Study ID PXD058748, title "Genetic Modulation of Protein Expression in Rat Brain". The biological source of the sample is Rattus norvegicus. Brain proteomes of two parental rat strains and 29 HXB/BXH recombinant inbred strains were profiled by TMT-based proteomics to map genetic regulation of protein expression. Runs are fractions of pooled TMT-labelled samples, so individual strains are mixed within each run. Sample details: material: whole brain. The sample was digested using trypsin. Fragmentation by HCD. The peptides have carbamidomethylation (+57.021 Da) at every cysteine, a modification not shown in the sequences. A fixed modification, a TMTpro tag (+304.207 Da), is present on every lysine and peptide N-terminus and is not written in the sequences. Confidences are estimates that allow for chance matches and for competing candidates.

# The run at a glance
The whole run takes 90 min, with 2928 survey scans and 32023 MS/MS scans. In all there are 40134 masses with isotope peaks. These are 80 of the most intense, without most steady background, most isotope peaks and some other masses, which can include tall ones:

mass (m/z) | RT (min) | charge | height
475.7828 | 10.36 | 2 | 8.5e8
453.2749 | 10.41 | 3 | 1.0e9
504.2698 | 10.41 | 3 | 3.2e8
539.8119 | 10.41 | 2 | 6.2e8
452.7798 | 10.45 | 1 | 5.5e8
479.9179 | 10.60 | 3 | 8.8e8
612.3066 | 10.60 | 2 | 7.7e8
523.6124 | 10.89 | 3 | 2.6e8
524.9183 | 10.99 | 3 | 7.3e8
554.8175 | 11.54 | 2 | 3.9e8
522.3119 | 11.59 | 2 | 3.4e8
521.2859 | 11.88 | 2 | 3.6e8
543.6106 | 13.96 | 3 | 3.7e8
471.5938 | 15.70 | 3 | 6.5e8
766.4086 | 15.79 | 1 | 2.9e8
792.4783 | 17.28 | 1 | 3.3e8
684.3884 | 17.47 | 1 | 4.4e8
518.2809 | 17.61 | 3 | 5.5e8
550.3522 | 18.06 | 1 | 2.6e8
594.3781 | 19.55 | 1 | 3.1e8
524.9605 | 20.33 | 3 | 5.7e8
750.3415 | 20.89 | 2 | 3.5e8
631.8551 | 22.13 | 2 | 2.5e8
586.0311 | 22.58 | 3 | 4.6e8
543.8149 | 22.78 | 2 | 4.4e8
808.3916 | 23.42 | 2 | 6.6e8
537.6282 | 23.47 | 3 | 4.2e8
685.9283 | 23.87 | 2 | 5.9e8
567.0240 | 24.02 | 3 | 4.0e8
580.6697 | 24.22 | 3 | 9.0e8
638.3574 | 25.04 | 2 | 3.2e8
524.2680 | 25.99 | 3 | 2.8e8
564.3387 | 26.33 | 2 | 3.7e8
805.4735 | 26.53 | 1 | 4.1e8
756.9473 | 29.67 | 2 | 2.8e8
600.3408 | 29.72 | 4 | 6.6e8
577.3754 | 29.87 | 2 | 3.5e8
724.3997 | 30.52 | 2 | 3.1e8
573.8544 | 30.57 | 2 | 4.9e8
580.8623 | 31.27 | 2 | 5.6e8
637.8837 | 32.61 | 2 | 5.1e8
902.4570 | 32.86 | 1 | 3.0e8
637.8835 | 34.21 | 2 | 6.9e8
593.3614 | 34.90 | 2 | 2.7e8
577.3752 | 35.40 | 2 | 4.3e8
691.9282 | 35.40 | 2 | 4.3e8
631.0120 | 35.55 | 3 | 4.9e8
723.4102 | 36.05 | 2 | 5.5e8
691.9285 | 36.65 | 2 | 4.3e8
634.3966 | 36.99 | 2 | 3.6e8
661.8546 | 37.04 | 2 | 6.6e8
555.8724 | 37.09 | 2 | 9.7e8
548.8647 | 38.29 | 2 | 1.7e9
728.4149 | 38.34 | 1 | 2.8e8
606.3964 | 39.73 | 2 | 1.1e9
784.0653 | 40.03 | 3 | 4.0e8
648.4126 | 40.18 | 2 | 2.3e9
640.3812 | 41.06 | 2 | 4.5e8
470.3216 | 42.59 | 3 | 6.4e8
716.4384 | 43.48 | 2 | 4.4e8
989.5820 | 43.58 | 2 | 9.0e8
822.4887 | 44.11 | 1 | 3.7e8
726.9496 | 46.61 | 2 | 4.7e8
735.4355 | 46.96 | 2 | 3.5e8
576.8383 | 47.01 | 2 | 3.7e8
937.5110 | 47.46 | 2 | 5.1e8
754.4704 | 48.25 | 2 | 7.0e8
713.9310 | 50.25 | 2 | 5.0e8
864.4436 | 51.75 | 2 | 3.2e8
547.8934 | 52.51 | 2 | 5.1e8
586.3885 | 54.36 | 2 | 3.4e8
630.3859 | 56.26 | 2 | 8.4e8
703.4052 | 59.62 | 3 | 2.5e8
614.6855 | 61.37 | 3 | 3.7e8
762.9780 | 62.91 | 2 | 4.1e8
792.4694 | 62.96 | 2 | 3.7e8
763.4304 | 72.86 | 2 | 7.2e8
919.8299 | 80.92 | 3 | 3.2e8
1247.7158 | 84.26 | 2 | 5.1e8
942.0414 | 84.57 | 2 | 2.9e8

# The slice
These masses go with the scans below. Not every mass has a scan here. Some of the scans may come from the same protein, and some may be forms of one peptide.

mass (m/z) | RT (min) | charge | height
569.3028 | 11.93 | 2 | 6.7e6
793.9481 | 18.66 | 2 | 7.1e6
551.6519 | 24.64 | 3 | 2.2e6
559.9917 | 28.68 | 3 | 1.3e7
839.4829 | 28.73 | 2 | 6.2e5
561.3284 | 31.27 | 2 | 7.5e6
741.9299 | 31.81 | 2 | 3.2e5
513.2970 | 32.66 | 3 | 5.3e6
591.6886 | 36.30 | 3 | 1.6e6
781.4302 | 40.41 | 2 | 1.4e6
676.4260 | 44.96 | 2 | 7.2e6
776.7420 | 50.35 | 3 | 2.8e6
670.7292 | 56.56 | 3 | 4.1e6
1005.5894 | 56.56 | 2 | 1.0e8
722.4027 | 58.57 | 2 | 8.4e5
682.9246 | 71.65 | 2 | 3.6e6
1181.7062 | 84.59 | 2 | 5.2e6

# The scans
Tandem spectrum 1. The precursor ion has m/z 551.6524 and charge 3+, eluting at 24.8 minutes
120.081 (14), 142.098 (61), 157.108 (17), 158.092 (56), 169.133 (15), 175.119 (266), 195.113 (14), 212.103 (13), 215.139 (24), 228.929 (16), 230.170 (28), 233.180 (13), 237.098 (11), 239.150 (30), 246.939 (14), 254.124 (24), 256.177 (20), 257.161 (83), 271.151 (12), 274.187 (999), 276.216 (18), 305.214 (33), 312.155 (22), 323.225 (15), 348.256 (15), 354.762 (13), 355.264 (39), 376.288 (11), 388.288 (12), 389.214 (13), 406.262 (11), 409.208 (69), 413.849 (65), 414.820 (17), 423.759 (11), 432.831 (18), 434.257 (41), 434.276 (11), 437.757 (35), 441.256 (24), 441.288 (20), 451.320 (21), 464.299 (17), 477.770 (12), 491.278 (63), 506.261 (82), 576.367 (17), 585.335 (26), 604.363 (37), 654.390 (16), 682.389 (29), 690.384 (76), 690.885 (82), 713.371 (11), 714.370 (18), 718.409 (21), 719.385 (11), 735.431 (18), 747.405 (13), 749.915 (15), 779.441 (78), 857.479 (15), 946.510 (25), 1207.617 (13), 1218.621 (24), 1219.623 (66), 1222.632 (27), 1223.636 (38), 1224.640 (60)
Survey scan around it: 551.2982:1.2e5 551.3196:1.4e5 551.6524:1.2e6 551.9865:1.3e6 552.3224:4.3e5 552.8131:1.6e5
Best candidate: EGINRPPPVDVR
ID confidence: 99%
From: SR-related and CTD-associated factor 8 (Scaf8, Q63623)
Fragment assignments:
| m/z | ion |
|---|---|
| 175.119 | y1 |
| 274.187 | y2 |
| 389.214 | y3 |
| 195.113 | y3++ |
| 585.335 | y5 |
| 682.389 | y6 |
| 779.441 | y7 |
| 434.257 | b1 |
| 491.278 | b2 |
| 604.363 | b3 |
| 718.409 | b4 |
| 437.757 | b5++ |
| 690.384 | b10++ |
| 157.108 | y1-H2O |
| 158.092 | y1-NH3 |
| 256.177 | y2-H2O |
| 257.161 | y2-NH3 |
| 857.479 | b5-NH3 |
| 477.770 | b6-NH3++ |
| 406.262 | a1 |
| 576.367 | a3 |
| 271.151 | int(NR) |
| 312.155 | int(PVD) |
| 409.208 | int(PPVD) |
| 441.256 | int(GINR) |
| 506.261 | int(PPPVD) |
| 305.214 | intact tag |
| 690.885 | b10++ 13C |

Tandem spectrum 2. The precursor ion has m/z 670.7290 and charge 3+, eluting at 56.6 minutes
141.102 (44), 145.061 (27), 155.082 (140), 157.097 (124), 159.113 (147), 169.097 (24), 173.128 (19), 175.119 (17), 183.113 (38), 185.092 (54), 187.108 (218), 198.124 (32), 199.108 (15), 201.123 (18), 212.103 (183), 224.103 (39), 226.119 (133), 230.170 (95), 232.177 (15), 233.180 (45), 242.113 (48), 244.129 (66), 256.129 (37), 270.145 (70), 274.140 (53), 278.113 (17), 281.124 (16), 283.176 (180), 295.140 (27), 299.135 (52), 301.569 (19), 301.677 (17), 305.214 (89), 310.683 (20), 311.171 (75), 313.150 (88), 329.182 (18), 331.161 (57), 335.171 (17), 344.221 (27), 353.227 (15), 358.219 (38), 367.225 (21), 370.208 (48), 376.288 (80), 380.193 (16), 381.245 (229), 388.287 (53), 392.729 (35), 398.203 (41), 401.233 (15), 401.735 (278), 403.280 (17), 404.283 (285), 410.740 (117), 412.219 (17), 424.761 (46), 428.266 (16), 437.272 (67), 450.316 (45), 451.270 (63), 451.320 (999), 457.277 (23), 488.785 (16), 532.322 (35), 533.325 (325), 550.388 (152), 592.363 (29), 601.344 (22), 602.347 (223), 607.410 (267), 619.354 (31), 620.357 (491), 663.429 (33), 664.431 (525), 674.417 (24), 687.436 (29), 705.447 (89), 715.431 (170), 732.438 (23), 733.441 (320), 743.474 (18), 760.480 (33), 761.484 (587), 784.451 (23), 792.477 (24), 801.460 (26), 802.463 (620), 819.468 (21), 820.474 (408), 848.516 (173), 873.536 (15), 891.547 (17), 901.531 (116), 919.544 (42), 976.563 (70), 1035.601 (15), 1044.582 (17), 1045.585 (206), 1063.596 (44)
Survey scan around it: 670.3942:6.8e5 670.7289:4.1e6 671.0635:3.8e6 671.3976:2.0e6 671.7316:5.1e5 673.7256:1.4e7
Best candidate: VESISVGSVSPGGVK
ID confidence: 99%
From: Erythrocyte membrane protein band 4.1-like 3 (Epb41l3, A6KF70)
Fragment assignments:
| m/z | ion |
|---|---|
| 451.320 | y1 |
| 550.388 | y2 |
| 607.410 | y3 |
| 664.431 | y4 |
| 761.484 | y5 |
| 381.245 | y5++ |
| 848.516 | y6 |
| 424.761 | y6++ |
| 404.283 | b1 |
| 533.325 | b2 |
| 620.357 | b3 |
| 733.441 | b4 |
| 820.474 | b5 |
| 919.544 | b6 |
| 976.563 | b7 |
| 1063.596 | b8 |
| 602.347 | b3-H2O |
| 715.431 | b4-H2O |
| 802.463 | b5-H2O |
| 901.531 | b6-H2O |
| 1045.585 | b8-H2O |
| 376.288 | a1 |
| 592.363 | a3 |
| 705.447 | a4 |
| 792.477 | a5 |
| 891.547 | a6 |
| 1035.601 | a8 |
| 145.061 | int(GS) |
| 155.082 | int(PG) |
| 157.097 | int(VG) |
| 159.113 | int(SV-CO) |
| 169.097 | int(SV-H2O) |
| 173.128 | int(SI-CO) |
| 183.113 | int(SI-H2O) |
| 185.092 | int(SP) |
| 187.108 | int(SV) |
| 201.123 | int(SI) |
| 212.103 | int(PGG) |
| 224.103 | int(SPG-H2O) |
| 226.119 | int(SVG-H2O) |
| 242.113 | int(SPG) |
| 244.129 | int(SVG) |
| 256.129 | int(SVS-H2O) |
| 274.140 | int(SVS) |
| 299.135 | int(SPGG) |
| 311.171 | int(PGGV) |
| 331.161 | int(SVGS) |
| 305.214 | intact tag |

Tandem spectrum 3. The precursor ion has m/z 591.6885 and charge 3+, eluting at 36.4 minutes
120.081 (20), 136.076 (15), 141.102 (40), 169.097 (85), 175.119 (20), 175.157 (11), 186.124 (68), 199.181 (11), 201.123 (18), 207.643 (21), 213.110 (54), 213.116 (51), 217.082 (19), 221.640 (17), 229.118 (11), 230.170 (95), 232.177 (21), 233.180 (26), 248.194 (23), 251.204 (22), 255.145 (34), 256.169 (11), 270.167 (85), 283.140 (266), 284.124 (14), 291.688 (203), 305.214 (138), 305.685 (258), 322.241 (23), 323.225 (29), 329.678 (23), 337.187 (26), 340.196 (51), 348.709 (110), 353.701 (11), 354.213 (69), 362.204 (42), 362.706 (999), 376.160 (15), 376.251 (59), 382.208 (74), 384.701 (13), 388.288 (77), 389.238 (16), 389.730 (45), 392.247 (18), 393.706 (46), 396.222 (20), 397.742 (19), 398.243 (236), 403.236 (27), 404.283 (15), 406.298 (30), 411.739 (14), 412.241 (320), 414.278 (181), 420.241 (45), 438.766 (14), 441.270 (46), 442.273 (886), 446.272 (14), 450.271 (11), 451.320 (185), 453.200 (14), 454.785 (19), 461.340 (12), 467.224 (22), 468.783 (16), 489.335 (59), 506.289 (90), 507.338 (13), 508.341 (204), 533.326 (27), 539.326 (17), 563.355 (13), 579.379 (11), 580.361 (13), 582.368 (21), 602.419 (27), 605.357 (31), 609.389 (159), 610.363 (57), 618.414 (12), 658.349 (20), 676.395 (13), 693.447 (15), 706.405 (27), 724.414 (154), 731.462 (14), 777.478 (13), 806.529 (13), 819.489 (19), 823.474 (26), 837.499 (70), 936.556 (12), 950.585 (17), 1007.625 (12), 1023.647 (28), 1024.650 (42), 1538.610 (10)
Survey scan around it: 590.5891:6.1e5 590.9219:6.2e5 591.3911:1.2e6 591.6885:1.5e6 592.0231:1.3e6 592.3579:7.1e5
Best candidate: HPANVILDTGK
ID confidence: 99%
From: MIA SH3 domain ER export factor 3 (Mia3, A0ABK0LMS4)
Fragment assignments:
| m/z | ion |
|---|---|
| 451.320 | y1 |
| 508.341 | y2 |
| 609.389 | y3 |
| 837.499 | y5 |
| 950.585 | y6 |
| 442.273 | b1 |
| 221.640 | b1++ |
| 539.326 | b2 |
| 270.167 | b2++ |
| 610.363 | b3 |
| 305.685 | b3++ |
| 362.706 | b4++ |
| 823.474 | b5 |
| 412.241 | b5++ |
| 936.556 | b6 |
| 468.783 | b6++ |
| 706.405 | y4-H2O |
| 819.489 | y5-H2O |
| 353.701 | b4-H2O++ |
| 403.236 | b5-H2O++ |
| 414.278 | a1 |
| 582.368 | a3 |
| 141.102 | int(PA-CO) |
| 169.097 | int(PA) |
| 201.123 | int(LD-CO) |
| 217.082 | int(DT) |
| 229.118 | int(LD) |
| 283.140 | int(PAN) |
| 382.208 | int(PANV) |
| 441.270 | int(VILD) |
| 305.214 | intact tag |

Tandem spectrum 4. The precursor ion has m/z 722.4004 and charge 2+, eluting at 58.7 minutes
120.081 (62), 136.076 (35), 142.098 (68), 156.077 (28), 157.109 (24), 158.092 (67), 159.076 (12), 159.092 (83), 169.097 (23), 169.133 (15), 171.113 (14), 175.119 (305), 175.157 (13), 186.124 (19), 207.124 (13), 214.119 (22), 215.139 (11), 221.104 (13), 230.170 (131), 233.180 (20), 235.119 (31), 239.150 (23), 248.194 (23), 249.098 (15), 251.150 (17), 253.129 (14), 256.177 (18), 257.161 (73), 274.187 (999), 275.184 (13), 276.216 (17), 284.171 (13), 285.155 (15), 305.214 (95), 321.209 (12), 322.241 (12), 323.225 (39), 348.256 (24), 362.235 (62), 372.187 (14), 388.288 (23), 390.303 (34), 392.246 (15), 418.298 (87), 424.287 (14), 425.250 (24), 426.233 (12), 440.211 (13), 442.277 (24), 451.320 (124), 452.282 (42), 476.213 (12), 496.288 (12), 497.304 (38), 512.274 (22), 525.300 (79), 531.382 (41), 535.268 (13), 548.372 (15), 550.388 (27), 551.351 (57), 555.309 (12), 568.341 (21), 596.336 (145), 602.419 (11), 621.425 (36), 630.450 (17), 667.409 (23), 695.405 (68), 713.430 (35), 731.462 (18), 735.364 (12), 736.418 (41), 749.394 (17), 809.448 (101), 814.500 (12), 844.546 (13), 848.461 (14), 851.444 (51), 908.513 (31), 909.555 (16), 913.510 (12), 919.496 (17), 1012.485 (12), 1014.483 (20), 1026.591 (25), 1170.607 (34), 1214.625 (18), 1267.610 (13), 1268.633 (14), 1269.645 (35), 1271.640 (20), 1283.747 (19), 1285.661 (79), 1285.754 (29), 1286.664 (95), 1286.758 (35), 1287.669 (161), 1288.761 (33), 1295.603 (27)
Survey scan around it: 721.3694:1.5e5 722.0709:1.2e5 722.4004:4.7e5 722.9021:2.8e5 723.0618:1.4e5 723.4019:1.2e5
Best candidate: GYAVNVFDVR
ID confidence: 99%
From: Sterol-4-alpha-carboxylate 3-dehydrogenase, decarboxylating (Nsdhl, Q5PPL3)
Fragment assignments:
| m/z | ion |
|---|---|
| 175.119 | y1 |
| 274.187 | y2 |
| 749.394 | y6 |
| 848.461 | y7 |
| 919.496 | y8 |
| 362.235 | b1 |
| 525.300 | b2 |
| 596.336 | b3 |
| 695.405 | b4 |
| 809.448 | b5 |
| 908.513 | b6 |
| 1170.607 | b8 |
| 157.109 | y1-H2O |
| 158.092 | y1-NH3 |
| 256.177 | y2-H2O |
| 257.161 | y2-NH3 |
| 372.187 | y3-NH3 |
| 497.304 | a2 |
| 568.341 | a3 |
| 667.409 | a4 |
| 171.113 | int(AV) |
| 186.124 | int(VN-CO) |
| 214.119 | int(VN) |
| 285.155 | int(AVN) |
| 476.213 | int(NVFD) |
| 120.081 | F immonium |
| 136.076 | Y immonium |
| 305.214 | intact tag |

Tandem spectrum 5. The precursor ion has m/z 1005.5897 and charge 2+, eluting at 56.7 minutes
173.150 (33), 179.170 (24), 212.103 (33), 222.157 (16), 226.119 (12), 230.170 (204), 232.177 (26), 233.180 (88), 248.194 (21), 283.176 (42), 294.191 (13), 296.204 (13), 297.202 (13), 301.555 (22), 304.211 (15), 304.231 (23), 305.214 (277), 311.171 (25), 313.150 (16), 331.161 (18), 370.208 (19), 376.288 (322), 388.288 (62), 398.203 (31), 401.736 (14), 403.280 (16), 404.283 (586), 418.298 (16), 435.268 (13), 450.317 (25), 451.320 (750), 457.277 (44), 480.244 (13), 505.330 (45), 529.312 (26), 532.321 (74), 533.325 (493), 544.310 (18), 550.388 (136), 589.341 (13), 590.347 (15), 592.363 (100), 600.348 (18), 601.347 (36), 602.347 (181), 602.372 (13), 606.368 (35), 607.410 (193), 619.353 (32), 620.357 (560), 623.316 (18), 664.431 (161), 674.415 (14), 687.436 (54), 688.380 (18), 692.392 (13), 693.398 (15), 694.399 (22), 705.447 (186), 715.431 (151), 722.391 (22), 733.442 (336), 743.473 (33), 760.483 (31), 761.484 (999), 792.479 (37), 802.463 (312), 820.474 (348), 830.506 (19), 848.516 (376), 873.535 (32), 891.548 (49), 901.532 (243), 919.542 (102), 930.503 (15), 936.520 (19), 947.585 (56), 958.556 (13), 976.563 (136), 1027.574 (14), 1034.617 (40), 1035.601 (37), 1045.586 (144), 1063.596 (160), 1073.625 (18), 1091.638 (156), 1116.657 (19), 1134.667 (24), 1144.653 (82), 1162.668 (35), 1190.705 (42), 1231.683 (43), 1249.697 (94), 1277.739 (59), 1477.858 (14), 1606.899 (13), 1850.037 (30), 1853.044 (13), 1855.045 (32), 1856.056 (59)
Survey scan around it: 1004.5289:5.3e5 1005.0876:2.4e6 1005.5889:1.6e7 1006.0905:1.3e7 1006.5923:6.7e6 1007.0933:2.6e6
Same neutral mass as scan 2, at another charge and at about the same time. The peaks in common include scan 2's b7, b8, y1, y2, y3, y4, y5 and y6.
Best candidate: VESISVGSVSPGGVK
ID confidence: 99%
From: Erythrocyte membrane protein band 4.1-like 3 (Epb41l3, A6KF70)
Fragment assignments:
| m/z | ion |
|---|---|
| 451.320 | y1 |
| 550.388 | y2 |
| 607.410 | y3 |
| 664.431 | y4 |
| 761.484 | y5 |
| 848.516 | y6 |
| 947.585 | y7 |
| 1034.617 | y8 |
| 1091.638 | y9 |
| 1190.705 | y10 |
| 1277.739 | y11 |
| 1477.858 | y13 |
| 1606.899 | y14 |
| 404.283 | b1 |
| 533.325 | b2 |
| 620.357 | b3 |
| 733.442 | b4 |
| 820.474 | b5 |
| 919.542 | b6 |
| 976.563 | b7 |
| 1063.596 | b8 |
| 1162.668 | b9 |
| 1249.697 | b10 |
| 830.506 | y6-H2O |
| 1073.625 | y9-H2O |
| 602.347 | b3-H2O |
| 715.431 | b4-H2O |
| 802.463 | b5-H2O |
| 901.532 | b6-H2O |
| 958.556 | b7-H2O |
| 1045.586 | b8-H2O |
| 1144.653 | b9-H2O |
| 1231.683 | b10-H2O |
| 376.288 | a1 |
| 505.330 | a2 |
| 592.363 | a3 |
| 705.447 | a4 |
| 792.479 | a5 |
| 891.548 | a6 |
| 1035.601 | a8 |
| 1134.667 | a9 |
| 212.103 | int(PGG) |
| 311.171 | int(PGGV) |
| 331.161 | int(SVGS) |
| 305.214 | intact tag |

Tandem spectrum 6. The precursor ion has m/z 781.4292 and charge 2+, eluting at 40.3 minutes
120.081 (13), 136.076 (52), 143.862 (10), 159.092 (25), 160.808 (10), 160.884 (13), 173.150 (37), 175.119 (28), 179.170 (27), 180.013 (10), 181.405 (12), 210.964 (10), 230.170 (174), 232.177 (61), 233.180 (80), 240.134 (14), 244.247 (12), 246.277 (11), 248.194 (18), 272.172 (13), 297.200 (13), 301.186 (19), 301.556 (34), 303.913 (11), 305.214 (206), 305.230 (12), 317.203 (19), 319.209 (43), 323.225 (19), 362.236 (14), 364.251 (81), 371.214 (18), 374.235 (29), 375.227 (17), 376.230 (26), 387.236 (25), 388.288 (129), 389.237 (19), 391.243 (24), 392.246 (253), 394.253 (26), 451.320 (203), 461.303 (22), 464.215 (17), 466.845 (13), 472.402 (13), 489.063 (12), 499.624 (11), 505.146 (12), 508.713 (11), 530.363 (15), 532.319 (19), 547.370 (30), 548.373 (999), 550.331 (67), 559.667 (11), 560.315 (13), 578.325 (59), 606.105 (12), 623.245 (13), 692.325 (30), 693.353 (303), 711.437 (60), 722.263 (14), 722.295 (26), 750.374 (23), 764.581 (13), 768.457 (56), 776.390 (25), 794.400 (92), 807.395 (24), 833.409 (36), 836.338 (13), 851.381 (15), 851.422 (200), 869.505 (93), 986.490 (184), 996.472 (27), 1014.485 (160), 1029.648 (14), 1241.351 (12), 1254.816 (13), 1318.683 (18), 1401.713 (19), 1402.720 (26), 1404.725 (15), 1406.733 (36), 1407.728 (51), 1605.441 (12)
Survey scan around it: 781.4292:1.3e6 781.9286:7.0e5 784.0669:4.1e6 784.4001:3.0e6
Best candidate: SWDTGYPK
ID confidence: 99%
From: Noelin-2 (Olfm2, Q568Y7)
Fragment assignments:
| m/z | ion |
|---|---|
| 451.320 | y1 |
| 548.373 | y2 |
| 711.437 | y3 |
| 768.457 | y4 |
| 869.505 | y5 |
| 392.246 | b1 |
| 578.325 | b2 |
| 693.353 | b3 |
| 794.400 | b4 |
| 851.422 | b5 |
| 1014.485 | b6 |
| 530.363 | y2-H2O |
| 560.315 | b2-H2O |
| 776.390 | b4-H2O |
| 833.409 | b5-H2O |
| 996.472 | b6-H2O |
| 364.251 | a1 |
| 550.331 | a2 |
| 986.490 | a6 |
| 136.076 | Y immonium |
| 159.092 | W immonium |
| 305.214 | intact tag |

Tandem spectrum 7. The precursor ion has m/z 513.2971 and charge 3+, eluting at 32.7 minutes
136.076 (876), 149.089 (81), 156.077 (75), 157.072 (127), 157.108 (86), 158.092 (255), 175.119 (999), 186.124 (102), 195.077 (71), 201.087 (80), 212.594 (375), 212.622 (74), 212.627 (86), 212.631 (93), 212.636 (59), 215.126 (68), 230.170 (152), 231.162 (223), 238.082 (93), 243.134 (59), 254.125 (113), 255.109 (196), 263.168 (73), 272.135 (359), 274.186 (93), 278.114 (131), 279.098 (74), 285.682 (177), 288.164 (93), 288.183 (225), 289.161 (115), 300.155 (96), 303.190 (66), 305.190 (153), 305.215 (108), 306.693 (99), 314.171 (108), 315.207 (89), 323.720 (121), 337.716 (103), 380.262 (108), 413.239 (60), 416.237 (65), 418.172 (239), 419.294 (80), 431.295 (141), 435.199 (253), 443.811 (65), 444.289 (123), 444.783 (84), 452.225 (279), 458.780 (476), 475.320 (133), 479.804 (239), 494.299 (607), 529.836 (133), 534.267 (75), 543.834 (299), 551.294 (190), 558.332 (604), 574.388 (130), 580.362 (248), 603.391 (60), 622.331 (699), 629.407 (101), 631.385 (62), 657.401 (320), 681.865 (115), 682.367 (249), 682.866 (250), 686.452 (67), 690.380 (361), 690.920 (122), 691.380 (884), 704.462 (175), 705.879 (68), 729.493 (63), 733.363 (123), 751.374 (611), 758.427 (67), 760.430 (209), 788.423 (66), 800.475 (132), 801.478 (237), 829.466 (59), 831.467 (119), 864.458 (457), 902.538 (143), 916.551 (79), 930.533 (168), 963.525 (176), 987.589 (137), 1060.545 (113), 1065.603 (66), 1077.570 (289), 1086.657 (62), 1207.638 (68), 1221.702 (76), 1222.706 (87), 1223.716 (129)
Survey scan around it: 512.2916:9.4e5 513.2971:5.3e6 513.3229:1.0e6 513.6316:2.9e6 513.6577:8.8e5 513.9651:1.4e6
Best candidate: RNVIEAVYNR
ID confidence: 99%
From: Protein phosphatase 1A (Ppm1a, P20650)
Fragment assignments:
| m/z | ion |
|---|---|
| 175.119 | y1 |
| 289.161 | y2 |
| 452.225 | y3 |
| 551.294 | y4 |
| 622.331 | y5 |
| 751.374 | y6 |
| 864.458 | y7 |
| 963.525 | y8 |
| 1077.570 | y9 |
| 231.162 | b1++ |
| 288.183 | b2++ |
| 337.716 | b3++ |
| 916.551 | b5 |
| 458.780 | b5++ |
| 987.589 | b6 |
| 494.299 | b6++ |
| 1086.657 | b7 |
| 543.834 | b7++ |
| 157.108 | y1-H2O |
| 158.092 | y1-NH3 |
| 272.135 | y2-NH3 |
| 435.199 | y3-NH3 |
| 534.267 | y4-NH3 |
| 733.363 | y6-H2O |
| 1060.545 | y9-NH3 |
| 558.332 | b2-NH3 |
| 657.401 | b3-NH3 |
| 201.087 | int(EA) |
| 243.134 | int(IE) |
| 278.114 | int(YN) |
| 300.155 | int(EAV) |
| 314.171 | int(IEA) |
| 413.239 | int(VIEA) |
| 136.076 | Y immonium |
| 305.215 | intact tag |

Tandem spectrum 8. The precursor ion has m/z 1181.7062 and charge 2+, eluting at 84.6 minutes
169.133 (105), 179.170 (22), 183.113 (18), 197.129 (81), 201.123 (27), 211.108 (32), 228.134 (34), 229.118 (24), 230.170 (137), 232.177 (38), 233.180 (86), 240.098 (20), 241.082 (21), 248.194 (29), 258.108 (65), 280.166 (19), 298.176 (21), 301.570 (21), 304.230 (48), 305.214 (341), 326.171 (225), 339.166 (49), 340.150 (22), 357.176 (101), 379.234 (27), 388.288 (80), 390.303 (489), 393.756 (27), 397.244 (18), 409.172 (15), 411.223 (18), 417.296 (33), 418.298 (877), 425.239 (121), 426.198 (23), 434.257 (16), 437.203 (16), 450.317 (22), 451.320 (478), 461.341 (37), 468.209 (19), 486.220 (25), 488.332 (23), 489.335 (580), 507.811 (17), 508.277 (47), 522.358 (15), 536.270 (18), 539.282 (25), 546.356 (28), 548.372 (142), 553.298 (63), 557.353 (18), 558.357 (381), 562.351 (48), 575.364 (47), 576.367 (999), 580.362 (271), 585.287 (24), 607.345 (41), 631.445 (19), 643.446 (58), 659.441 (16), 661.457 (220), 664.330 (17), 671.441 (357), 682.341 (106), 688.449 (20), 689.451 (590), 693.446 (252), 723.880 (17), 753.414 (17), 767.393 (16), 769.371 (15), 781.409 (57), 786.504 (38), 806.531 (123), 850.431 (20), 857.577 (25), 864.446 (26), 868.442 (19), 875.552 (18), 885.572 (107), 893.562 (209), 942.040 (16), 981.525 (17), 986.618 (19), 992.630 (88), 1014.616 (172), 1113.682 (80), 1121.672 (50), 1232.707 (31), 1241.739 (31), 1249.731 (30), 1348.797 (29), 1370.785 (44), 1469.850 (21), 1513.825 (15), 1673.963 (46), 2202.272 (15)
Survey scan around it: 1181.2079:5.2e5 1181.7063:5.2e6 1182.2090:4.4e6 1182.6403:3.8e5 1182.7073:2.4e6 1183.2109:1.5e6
Best candidate: IASLPVEVQEVSLLEK
ID confidence: 99%
From: Regulation of nuclear pre-mRNA domain-containing protein 1A (RGD1307374_predicted, A6J2K6)
Fragment assignments:
| m/z | ion |
|---|---|
| 451.320 | y1 |
| 580.362 | y2 |
| 693.446 | y3 |
| 806.531 | y4 |
| 893.562 | y5 |
| 992.630 | y6 |
| 1121.672 | y7 |
| 1249.731 | y8 |
| 1348.797 | y9 |
| 1673.963 | y12 |
| 418.298 | b1 |
| 489.335 | b2 |
| 576.367 | b3 |
| 689.451 | b4 |
| 786.504 | b5 |
| 885.572 | b6 |
| 1014.616 | b7 |
| 1113.682 | b8 |
| 1241.739 | b9 |
| 1370.785 | b10 |
| 1469.850 | b11 |
| 562.351 | y2-H2O |
| 875.552 | y5-H2O |
| 1232.707 | y8-NH3 |
| 558.357 | b3-H2O |
| 671.441 | b4-H2O |
| 390.303 | a1 |
| 461.341 | a2 |
| 548.372 | a3 |
| 661.457 | a4 |
| 857.577 | a6 |
| 986.618 | a7 |
| 169.133 | int(PV-CO) |
| 183.113 | int(SL-H2O) |
| 197.129 | int(PV) |
| 201.123 | int(SL) |
| 211.108 | int(VE-H2O) |
| 228.134 | int(VQ) |
| 229.118 | int(VE) |
| 240.098 | int(QE-H2O) |
| 258.108 | int(QE) |
| 280.166 | int(SLP-H2O) |
| 298.176 | int(SLP) |
| 326.171 | int(PVE) |
| 339.166 | int(EVQ-H2O) |
| 357.176 | int(EVQ) |
| 397.244 | int(SLPV) |
| 425.239 | int(PVEV) |
| 486.220 | int(EVQE) |
| 553.298 | int(PVEVQ) |
| 682.341 | int(PVEVQE) |
| 305.214 | intact tag |

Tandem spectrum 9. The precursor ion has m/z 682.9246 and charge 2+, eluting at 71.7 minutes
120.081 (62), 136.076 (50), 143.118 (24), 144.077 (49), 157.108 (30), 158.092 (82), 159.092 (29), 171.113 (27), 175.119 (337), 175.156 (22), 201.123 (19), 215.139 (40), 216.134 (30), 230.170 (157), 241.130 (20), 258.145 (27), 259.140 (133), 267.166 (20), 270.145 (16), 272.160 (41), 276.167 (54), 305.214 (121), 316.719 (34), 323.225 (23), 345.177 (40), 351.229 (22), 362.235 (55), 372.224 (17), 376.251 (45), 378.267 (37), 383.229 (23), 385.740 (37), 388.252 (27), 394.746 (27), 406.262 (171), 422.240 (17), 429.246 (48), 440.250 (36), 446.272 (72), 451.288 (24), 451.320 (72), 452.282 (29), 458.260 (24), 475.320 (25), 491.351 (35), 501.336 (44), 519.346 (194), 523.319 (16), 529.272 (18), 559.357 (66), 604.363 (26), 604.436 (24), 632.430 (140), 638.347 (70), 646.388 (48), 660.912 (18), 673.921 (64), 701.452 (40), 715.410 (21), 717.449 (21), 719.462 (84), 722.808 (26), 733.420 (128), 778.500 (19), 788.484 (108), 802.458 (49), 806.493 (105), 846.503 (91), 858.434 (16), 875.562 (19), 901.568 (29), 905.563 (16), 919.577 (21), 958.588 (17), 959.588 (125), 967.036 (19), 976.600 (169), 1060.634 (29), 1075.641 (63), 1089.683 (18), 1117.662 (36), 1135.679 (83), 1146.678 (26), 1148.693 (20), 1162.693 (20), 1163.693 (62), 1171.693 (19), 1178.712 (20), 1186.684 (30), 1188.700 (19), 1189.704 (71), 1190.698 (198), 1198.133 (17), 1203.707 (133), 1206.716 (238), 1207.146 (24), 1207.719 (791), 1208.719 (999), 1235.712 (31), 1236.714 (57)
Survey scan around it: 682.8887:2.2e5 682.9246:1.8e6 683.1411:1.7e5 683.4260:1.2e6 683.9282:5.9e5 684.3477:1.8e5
Best candidate: TLLSSLGITR
ID confidence: 99%
From: Alpha-1-antiproteinase (Serpina1, P17475)
Fragment assignments:
| m/z | ion |
|---|---|
| 175.119 | y1 |
| 276.167 | y2 |
| 446.272 | y4 |
| 559.357 | y5 |
| 646.388 | y6 |
| 733.420 | y7 |
| 846.503 | y8 |
| 959.588 | y9 |
| 406.262 | b1 |
| 519.346 | b2 |
| 632.430 | b3 |
| 719.462 | b4 |
| 806.493 | b5 |
| 919.577 | b6 |
| 976.600 | b7 |
| 1089.683 | b8 |
| 157.108 | y1-H2O |
| 158.092 | y1-NH3 |
| 259.140 | y2-NH3 |
| 372.224 | y3-NH3 |
| 429.246 | y4-NH3 |
| 715.410 | y7-H2O |
| 501.336 | b2-H2O |
| 701.452 | b4-H2O |
| 788.484 | b5-H2O |
| 901.568 | b6-H2O |
| 958.588 | b7-H2O |
| 378.267 | a1 |
| 491.351 | a2 |
| 604.436 | a3 |
| 778.500 | a5 |
| 673.921 | p-H2O++ |
| 258.145 | int(SLG) |
| 272.160 | int(GIT) |
| 345.177 | int(SSLG) |
| 305.214 | intact tag |

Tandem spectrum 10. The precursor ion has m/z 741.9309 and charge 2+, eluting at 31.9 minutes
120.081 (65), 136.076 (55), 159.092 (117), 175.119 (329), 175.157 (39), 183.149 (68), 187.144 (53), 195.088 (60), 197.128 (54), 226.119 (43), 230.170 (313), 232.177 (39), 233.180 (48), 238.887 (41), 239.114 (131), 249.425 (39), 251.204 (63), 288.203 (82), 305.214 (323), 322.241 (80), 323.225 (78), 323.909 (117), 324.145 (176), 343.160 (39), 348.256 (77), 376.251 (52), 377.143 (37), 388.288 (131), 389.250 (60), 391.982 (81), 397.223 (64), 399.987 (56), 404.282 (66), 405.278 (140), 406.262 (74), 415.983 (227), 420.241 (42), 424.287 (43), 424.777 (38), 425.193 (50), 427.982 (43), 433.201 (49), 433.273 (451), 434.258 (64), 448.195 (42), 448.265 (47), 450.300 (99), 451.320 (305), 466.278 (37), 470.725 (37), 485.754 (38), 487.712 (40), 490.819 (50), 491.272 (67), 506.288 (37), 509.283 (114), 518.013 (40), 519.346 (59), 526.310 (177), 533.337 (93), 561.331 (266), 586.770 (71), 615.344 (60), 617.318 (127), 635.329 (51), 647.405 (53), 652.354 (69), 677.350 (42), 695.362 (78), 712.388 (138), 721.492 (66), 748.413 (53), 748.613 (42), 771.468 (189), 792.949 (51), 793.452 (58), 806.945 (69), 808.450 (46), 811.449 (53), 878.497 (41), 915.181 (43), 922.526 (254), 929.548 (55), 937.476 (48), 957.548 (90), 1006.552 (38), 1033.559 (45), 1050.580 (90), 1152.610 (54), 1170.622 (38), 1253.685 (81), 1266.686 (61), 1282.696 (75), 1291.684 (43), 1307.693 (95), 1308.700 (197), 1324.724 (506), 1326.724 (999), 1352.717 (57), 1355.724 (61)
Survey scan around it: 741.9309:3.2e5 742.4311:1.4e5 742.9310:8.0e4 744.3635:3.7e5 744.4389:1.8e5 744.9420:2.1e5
Best candidate: QQPIWHTLR
ID confidence: 99%
From: SBF1/SBF2 domain-containing protein (6430548M08Rikl, A6IZL7)
Fragment assignments:
| m/z | ion |
|---|---|
| 175.119 | y1 |
| 288.203 | y2 |
| 389.250 | y3 |
| 526.310 | y4 |
| 712.388 | y5 |
| 922.526 | y7 |
| 1050.580 | y8 |
| 433.273 | b1 |
| 561.331 | b2 |
| 771.468 | b4 |
| 957.548 | b5 |
| 509.283 | y4-NH3 |
| 695.362 | y5-NH3 |
| 808.450 | y6-NH3 |
| 1033.559 | y8-NH3 |
| 405.278 | a1 |
| 533.337 | a2 |
| 929.548 | a5 |
| 397.223 | int(PIW) |
| 425.193 | int(WHT) |
| 635.329 | int(PIWHT) |
| 748.413 | int(PIWHTL) |
| 159.092 | W immonium |
| 305.214 | intact tag |

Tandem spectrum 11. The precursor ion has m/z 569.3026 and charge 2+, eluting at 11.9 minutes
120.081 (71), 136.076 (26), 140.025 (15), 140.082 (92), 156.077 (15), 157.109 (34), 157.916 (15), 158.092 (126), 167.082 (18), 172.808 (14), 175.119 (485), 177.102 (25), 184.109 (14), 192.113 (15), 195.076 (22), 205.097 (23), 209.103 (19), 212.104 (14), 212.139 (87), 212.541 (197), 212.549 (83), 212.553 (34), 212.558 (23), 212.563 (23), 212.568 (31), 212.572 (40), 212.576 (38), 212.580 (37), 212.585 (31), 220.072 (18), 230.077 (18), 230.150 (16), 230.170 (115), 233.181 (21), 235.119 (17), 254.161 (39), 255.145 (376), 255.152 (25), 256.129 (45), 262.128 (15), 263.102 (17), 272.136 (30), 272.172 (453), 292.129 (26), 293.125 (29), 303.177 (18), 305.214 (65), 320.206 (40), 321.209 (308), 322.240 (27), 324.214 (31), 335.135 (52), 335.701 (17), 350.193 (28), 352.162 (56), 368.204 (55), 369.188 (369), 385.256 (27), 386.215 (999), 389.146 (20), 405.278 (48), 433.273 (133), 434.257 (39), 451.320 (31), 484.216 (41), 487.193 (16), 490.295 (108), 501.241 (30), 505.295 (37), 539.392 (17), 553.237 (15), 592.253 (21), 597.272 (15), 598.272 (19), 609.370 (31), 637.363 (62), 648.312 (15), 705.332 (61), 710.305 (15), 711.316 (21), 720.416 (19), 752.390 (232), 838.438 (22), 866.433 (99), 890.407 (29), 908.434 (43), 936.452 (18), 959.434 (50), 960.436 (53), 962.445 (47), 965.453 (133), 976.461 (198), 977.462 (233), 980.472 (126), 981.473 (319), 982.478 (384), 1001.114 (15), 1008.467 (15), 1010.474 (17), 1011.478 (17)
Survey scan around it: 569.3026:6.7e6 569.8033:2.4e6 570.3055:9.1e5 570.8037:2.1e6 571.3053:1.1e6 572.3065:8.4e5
Best candidate: QGFDNPR
ID confidence: 99%
From: Sterol-4-alpha-carboxylate 3-dehydrogenase, decarboxylating (Nsdhl, Q5PPL3)
Fragment assignments:
| m/z | ion |
|---|---|
| 175.119 | y1 |
| 272.172 | y2 |
| 386.215 | y3 |
| 501.241 | y4 |
| 648.312 | y5 |
| 705.332 | y6 |
| 433.273 | b1 |
| 490.295 | b2 |
| 637.363 | b3 |
| 752.390 | b4 |
| 866.433 | b5 |
| 157.109 | y1-H2O |
| 158.092 | y1-NH3 |
| 254.161 | y2-H2O |
| 255.145 | y2-NH3 |
| 368.204 | y3-H2O |
| 369.188 | y3-NH3 |
| 484.216 | y4-NH3 |
| 405.278 | a1 |
| 609.370 | a3 |
| 838.438 | a5 |
| 177.102 | int(GF-CO) |
| 184.109 | int(NP-CO) |
| 205.097 | int(GF) |
| 212.104 | int(NP) |
| 230.077 | int(DN) |
| 263.102 | int(FD) |
| 120.081 | F immonium |
| 305.214 | intact tag |

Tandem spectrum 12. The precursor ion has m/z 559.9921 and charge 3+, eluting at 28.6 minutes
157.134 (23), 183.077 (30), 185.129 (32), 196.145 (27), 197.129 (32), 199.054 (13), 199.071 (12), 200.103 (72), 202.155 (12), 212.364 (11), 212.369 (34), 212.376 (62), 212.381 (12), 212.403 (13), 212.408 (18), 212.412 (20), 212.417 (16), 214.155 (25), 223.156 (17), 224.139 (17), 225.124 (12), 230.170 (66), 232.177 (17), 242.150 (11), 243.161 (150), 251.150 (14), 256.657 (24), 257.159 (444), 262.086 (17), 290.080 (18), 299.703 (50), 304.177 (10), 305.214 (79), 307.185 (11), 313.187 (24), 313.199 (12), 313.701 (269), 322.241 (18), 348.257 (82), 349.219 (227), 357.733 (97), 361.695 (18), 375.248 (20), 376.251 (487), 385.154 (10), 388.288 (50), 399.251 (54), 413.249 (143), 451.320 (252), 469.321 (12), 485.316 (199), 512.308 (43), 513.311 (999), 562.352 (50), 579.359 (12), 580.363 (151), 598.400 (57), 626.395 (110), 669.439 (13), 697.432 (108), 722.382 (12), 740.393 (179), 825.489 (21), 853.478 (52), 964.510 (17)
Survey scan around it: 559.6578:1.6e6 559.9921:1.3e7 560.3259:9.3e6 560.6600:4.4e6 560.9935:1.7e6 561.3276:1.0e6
Best candidate: AHIAQLCEK
ID confidence: 99%
From: Clathrin heavy chain 1 (Cltc, P11442)
Fragment assignments:
| m/z | ion |
|---|---|
| 451.320 | y1 |
| 580.363 | y2 |
| 740.393 | y3 |
| 853.478 | y4 |
| 376.251 | b1 |
| 513.311 | b2 |
| 257.159 | b2++ |
| 626.395 | b3 |
| 313.701 | b3++ |
| 697.432 | b4 |
| 349.219 | b4++ |
| 825.489 | b5 |
| 413.249 | b5++ |
| 562.352 | y2-H2O |
| 722.382 | y3-H2O |
| 361.695 | y3-H2O++ |
| 964.510 | y5-NH3 |
| 348.257 | a1 |
| 485.316 | a2 |
| 598.400 | a3 |
| 669.439 | a4 |
| 157.134 | int(IA-CO) |
| 185.129 | int(IA) |
| 200.103 | int(AQ) |
| 214.155 | int(QL-CO) |
| 223.156 | int(HI-CO) |
| 242.150 | int(QL) |
| 251.150 | int(HI) |
| 262.086 | int(CE-CO) |
| 290.080 | int(CE) |
| 313.187 | int(IAQ) |
| 305.214 | intact tag |

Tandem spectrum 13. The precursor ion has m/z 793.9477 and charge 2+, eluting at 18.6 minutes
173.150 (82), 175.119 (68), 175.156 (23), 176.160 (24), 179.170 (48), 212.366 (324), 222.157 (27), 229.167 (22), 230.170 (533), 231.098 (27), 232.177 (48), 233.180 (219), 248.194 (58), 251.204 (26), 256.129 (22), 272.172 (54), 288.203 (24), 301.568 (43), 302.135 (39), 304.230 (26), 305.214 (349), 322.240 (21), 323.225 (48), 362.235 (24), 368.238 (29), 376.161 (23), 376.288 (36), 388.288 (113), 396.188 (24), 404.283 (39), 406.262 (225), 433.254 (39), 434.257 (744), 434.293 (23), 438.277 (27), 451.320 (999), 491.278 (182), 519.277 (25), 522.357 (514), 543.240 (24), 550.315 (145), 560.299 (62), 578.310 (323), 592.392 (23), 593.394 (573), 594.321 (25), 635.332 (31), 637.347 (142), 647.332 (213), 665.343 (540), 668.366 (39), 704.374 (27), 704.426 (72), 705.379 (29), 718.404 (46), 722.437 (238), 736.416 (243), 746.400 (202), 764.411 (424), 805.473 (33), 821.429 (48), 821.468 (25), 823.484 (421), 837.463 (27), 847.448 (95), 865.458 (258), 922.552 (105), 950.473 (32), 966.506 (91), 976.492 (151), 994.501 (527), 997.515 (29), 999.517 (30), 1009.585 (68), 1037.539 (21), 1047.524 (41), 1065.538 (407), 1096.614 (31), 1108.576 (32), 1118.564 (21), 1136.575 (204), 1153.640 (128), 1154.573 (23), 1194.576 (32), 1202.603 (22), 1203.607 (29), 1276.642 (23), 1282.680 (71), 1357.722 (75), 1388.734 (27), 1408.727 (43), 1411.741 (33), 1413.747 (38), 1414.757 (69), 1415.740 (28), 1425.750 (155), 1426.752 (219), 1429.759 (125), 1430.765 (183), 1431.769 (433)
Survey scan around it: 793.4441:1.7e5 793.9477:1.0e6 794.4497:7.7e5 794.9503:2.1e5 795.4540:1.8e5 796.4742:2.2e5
Best candidate: EGSSVTEAAK
ID confidence: 99%
From: Erythrocyte membrane protein band 4.1-like 3 (Epb41l3, A6KF70)
Fragment assignments:
| m/z | ion |
|---|---|
| 451.320 | y1 |
| 522.357 | y2 |
| 593.394 | y3 |
| 722.437 | y4 |
| 823.484 | y5 |
| 922.552 | y6 |
| 1009.585 | y7 |
| 1096.614 | y8 |
| 1153.640 | y9 |
| 434.257 | b1 |
| 491.278 | b2 |
| 578.310 | b3 |
| 665.343 | b4 |
| 764.411 | b5 |
| 865.458 | b6 |
| 994.501 | b7 |
| 1065.538 | b8 |
| 1136.575 | b9 |
| 434.293 | y1-NH3 |
| 704.426 | y4-H2O |
| 805.473 | y5-H2O |
| 560.299 | b3-H2O |
| 647.332 | b4-H2O |
| 746.400 | b5-H2O |
| 847.448 | b6-H2O |
| 976.492 | b7-H2O |
| 1047.524 | b8-H2O |
| 1118.564 | b9-H2O |
| 406.262 | a1 |
| 550.315 | a3 |
| 637.347 | a4 |
| 736.416 | a5 |
| 837.463 | a6 |
| 966.506 | a7 |
| 1037.539 | a8 |
| 1108.576 | a9 |
| 231.098 | int(TE) |
| 302.135 | int(TEA) |
| 305.214 | intact tag |

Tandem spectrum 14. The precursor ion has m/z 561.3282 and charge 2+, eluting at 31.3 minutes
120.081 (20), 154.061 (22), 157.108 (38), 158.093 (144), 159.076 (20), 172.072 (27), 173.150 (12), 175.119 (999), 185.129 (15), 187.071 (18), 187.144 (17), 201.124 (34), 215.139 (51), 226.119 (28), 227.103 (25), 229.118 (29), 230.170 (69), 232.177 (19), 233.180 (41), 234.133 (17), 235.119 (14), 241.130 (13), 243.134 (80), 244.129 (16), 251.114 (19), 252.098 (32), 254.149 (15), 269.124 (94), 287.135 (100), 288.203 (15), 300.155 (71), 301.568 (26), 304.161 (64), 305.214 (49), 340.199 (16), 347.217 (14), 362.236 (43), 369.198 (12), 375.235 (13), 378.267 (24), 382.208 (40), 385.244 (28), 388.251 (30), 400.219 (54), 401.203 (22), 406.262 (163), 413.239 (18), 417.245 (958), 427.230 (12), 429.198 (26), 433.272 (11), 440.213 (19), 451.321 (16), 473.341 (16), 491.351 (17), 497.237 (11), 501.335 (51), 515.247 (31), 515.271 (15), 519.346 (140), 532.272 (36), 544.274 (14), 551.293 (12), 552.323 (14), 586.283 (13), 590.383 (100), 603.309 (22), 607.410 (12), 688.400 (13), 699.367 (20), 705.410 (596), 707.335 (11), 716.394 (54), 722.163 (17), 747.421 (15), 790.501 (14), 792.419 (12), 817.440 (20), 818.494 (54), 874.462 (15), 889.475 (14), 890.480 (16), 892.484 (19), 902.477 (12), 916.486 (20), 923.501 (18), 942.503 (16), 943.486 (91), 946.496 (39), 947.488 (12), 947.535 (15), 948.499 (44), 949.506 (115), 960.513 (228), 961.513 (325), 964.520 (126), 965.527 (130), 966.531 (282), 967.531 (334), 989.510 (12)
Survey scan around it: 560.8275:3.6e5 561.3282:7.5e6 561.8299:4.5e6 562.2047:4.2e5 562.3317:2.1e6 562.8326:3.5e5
Best candidate: TLADIER
ID confidence: 70%
Alternative assignments: TLADLER (prob. 25%)
I/L variants: identical fragment masses.
From: Electrogenic aspartate/glutamate antiporter SLC25A12, mitochondrial (Slc25a12, F1LX07) (or a close relative)
Fragment assignments (top candidate):
| m/z | ion |
|---|---|
| 175.119 | y1 |
| 304.161 | y2 |
| 417.245 | y3 |
| 532.272 | y4 |
| 603.309 | y5 |
| 716.394 | y6 |
| 406.262 | b1 |
| 519.346 | b2 |
| 590.383 | b3 |
| 705.410 | b4 |
| 818.494 | b5 |
| 947.535 | b6 |
| 157.108 | y1-H2O |
| 158.093 | y1-NH3 |
| 287.135 | y2-NH3 |
| 400.219 | y3-NH3 |
| 515.247 | y4-NH3 |
| 586.283 | y5-NH3 |
| 699.367 | y6-NH3 |
| 501.335 | b2-H2O |
| 378.267 | a1 |
| 491.351 | a2 |
| 790.501 | a5 |
| 552.323 | p-H2O++ |
| 159.076 | int(AD-CO) |
| 185.129 | int(LA) |
| 187.071 | int(AD) |
| 201.124 | int(DI-CO) |
| 215.139 | int(IE-CO) |
| 229.118 | int(DI) |
| 243.134 | int(IE) |
| 300.155 | int(LAD) |
| 413.239 | int(LADI) |
| 429.198 | int(ADIE) |
| 305.214 | intact tag |

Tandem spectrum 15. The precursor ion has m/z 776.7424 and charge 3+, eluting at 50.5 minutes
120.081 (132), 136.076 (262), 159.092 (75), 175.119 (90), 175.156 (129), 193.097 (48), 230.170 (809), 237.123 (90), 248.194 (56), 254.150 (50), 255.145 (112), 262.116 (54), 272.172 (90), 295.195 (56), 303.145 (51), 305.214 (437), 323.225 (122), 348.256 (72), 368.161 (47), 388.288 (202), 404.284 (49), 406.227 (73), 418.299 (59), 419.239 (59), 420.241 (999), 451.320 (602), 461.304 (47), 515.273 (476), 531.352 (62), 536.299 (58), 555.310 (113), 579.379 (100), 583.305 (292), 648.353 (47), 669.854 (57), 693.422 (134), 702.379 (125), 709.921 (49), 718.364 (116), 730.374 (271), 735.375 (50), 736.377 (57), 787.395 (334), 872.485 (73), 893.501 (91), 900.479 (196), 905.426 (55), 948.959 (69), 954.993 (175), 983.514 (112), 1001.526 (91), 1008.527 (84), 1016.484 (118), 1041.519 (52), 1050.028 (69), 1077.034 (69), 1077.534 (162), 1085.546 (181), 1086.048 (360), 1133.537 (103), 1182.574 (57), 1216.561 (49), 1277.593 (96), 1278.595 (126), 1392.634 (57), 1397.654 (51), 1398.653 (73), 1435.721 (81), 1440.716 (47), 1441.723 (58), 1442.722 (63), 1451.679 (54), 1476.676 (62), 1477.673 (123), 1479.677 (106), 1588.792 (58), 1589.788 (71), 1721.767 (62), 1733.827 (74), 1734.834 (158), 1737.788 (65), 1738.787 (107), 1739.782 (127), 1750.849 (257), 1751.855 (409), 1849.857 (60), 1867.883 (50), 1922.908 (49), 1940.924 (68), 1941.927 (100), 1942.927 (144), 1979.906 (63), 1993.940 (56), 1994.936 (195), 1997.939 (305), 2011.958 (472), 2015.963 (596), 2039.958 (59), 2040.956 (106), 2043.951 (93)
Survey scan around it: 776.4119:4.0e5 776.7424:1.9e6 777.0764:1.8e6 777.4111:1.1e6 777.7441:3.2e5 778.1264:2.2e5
Best candidate: DYFGLTYRDAENQK
ID confidence: 99%
From: Erythrocyte membrane protein band 4.1-like 3 (Epb41l3, A6KF70)
Fragment assignments:
| m/z | ion |
|---|---|
| 451.320 | y1 |
| 579.379 | y2 |
| 693.422 | y3 |
| 893.501 | y5 |
| 1008.527 | y6 |
| 954.993 | y13++ |
| 420.241 | b1 |
| 583.305 | b2 |
| 730.374 | b3 |
| 787.395 | b4 |
| 900.479 | b5 |
| 1001.526 | b6 |
| 1435.721 | b9 |
| 718.364 | b9++ |
| 983.514 | b6-H2O |
| 555.310 | a2 |
| 702.379 | a3 |
| 872.485 | a5 |
| 368.161 | int(YFG) |
| 120.081 | F immonium |
| 136.076 | Y immonium |
| 305.214 | intact tag |

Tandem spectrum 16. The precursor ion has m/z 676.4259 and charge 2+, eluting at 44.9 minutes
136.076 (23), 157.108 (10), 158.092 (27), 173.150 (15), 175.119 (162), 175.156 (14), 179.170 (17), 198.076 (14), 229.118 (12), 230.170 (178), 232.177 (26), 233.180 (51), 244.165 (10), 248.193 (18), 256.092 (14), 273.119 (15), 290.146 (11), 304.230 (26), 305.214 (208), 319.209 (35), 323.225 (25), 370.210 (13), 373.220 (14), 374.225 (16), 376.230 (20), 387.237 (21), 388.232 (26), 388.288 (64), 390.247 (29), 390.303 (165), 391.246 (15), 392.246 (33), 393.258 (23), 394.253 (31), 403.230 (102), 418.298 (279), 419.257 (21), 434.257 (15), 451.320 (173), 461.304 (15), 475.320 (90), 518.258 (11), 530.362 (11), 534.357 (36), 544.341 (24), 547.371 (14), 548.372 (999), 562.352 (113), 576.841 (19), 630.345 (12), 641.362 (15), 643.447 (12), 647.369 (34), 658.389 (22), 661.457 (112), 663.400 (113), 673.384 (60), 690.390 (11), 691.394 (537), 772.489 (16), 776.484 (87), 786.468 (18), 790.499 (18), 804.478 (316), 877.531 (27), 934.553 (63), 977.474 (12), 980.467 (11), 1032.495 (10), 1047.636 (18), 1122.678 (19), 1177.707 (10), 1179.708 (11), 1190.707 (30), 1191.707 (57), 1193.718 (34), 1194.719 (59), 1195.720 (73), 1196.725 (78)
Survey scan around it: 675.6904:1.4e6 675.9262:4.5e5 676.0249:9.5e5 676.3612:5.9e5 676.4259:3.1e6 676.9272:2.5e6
Best candidate: LGSELPK
ID confidence: 99%
From: Neural cell adhesion molecule L1-like protein (Chl1, M0RC17)
Fragment assignments:
| m/z | ion |
|---|---|
| 451.320 | y1 |
| 548.372 | y2 |
| 661.457 | y3 |
| 790.499 | y4 |
| 877.531 | y5 |
| 934.553 | y6 |
| 418.298 | b1 |
| 475.320 | b2 |
| 562.352 | b3 |
| 691.394 | b4 |
| 804.478 | b5 |
| 530.362 | y2-H2O |
| 643.447 | y3-H2O |
| 772.489 | y4-H2O |
| 387.237 | y4-NH3++ |
| 544.341 | b3-H2O |
| 673.384 | b4-H2O |
| 786.468 | b5-H2O |
| 390.303 | a1 |
| 534.357 | a3 |
| 663.400 | a4 |
| 776.484 | a5 |
| 305.214 | intact tag |

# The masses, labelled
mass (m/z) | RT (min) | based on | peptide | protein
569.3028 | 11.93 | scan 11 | QGFDNPR | Nsdhl
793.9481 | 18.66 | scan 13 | EGSSVTEAAK | Epb41l3
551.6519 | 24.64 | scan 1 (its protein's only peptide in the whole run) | EGINRPPPVDVR | Scaf8 (rests on one peptide)
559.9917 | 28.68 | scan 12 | AHIAQLCEK | Cltc
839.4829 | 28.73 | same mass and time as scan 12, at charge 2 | AHIAQLCEK | Cltc
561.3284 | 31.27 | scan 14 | TLADIER (I or L uncertain) | Slc25a12 (or a close relative)
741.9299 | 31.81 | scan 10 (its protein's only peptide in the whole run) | QQPIWHTLR | SBF1/SBF2 domain-containing protein (A6IZL7) (rests on one peptide)
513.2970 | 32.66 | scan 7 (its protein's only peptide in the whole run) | RNVIEAVYNR | Ppm1a (rests on one peptide)
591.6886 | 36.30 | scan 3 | HPANVILDTGK | Mia3
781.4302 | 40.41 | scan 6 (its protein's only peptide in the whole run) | SWDTGYPK | Olfm2 (rests on one peptide)
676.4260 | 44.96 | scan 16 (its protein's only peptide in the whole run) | LGSELPK | Chl1 (rests on one peptide)
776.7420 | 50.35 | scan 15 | DYFGLTYRDAENQK | Epb41l3
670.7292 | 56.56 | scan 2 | VESISVGSVSPGGVK | Epb41l3
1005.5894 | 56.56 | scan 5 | VESISVGSVSPGGVK | Epb41l3
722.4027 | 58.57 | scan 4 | GYAVNVFDVR | Nsdhl
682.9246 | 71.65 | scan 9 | TLLSSLGITR | Serpina1
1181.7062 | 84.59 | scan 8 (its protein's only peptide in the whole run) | IASLPVEVQEVSLLEK | Regulation of nuclear pre-mRNA domain-containing protein 1A (A6J2K6) (rests on one peptide)

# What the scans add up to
- Scans 2, 5, 13 and 15: 3 peptides of Erythrocyte membrane protein band 4.1-like 3 (Epb41l3, A6KF70). These scans cover residues 152-165, 913-922 and 971-985 of its 1105 residues.
- Scans 4 and 11: 2 peptides of Sterol-4-alpha-carboxylate 3-dehydrogenase, decarboxylating (Nsdhl, Q5PPL3). These scans cover residues 50-66 of its 362 residues.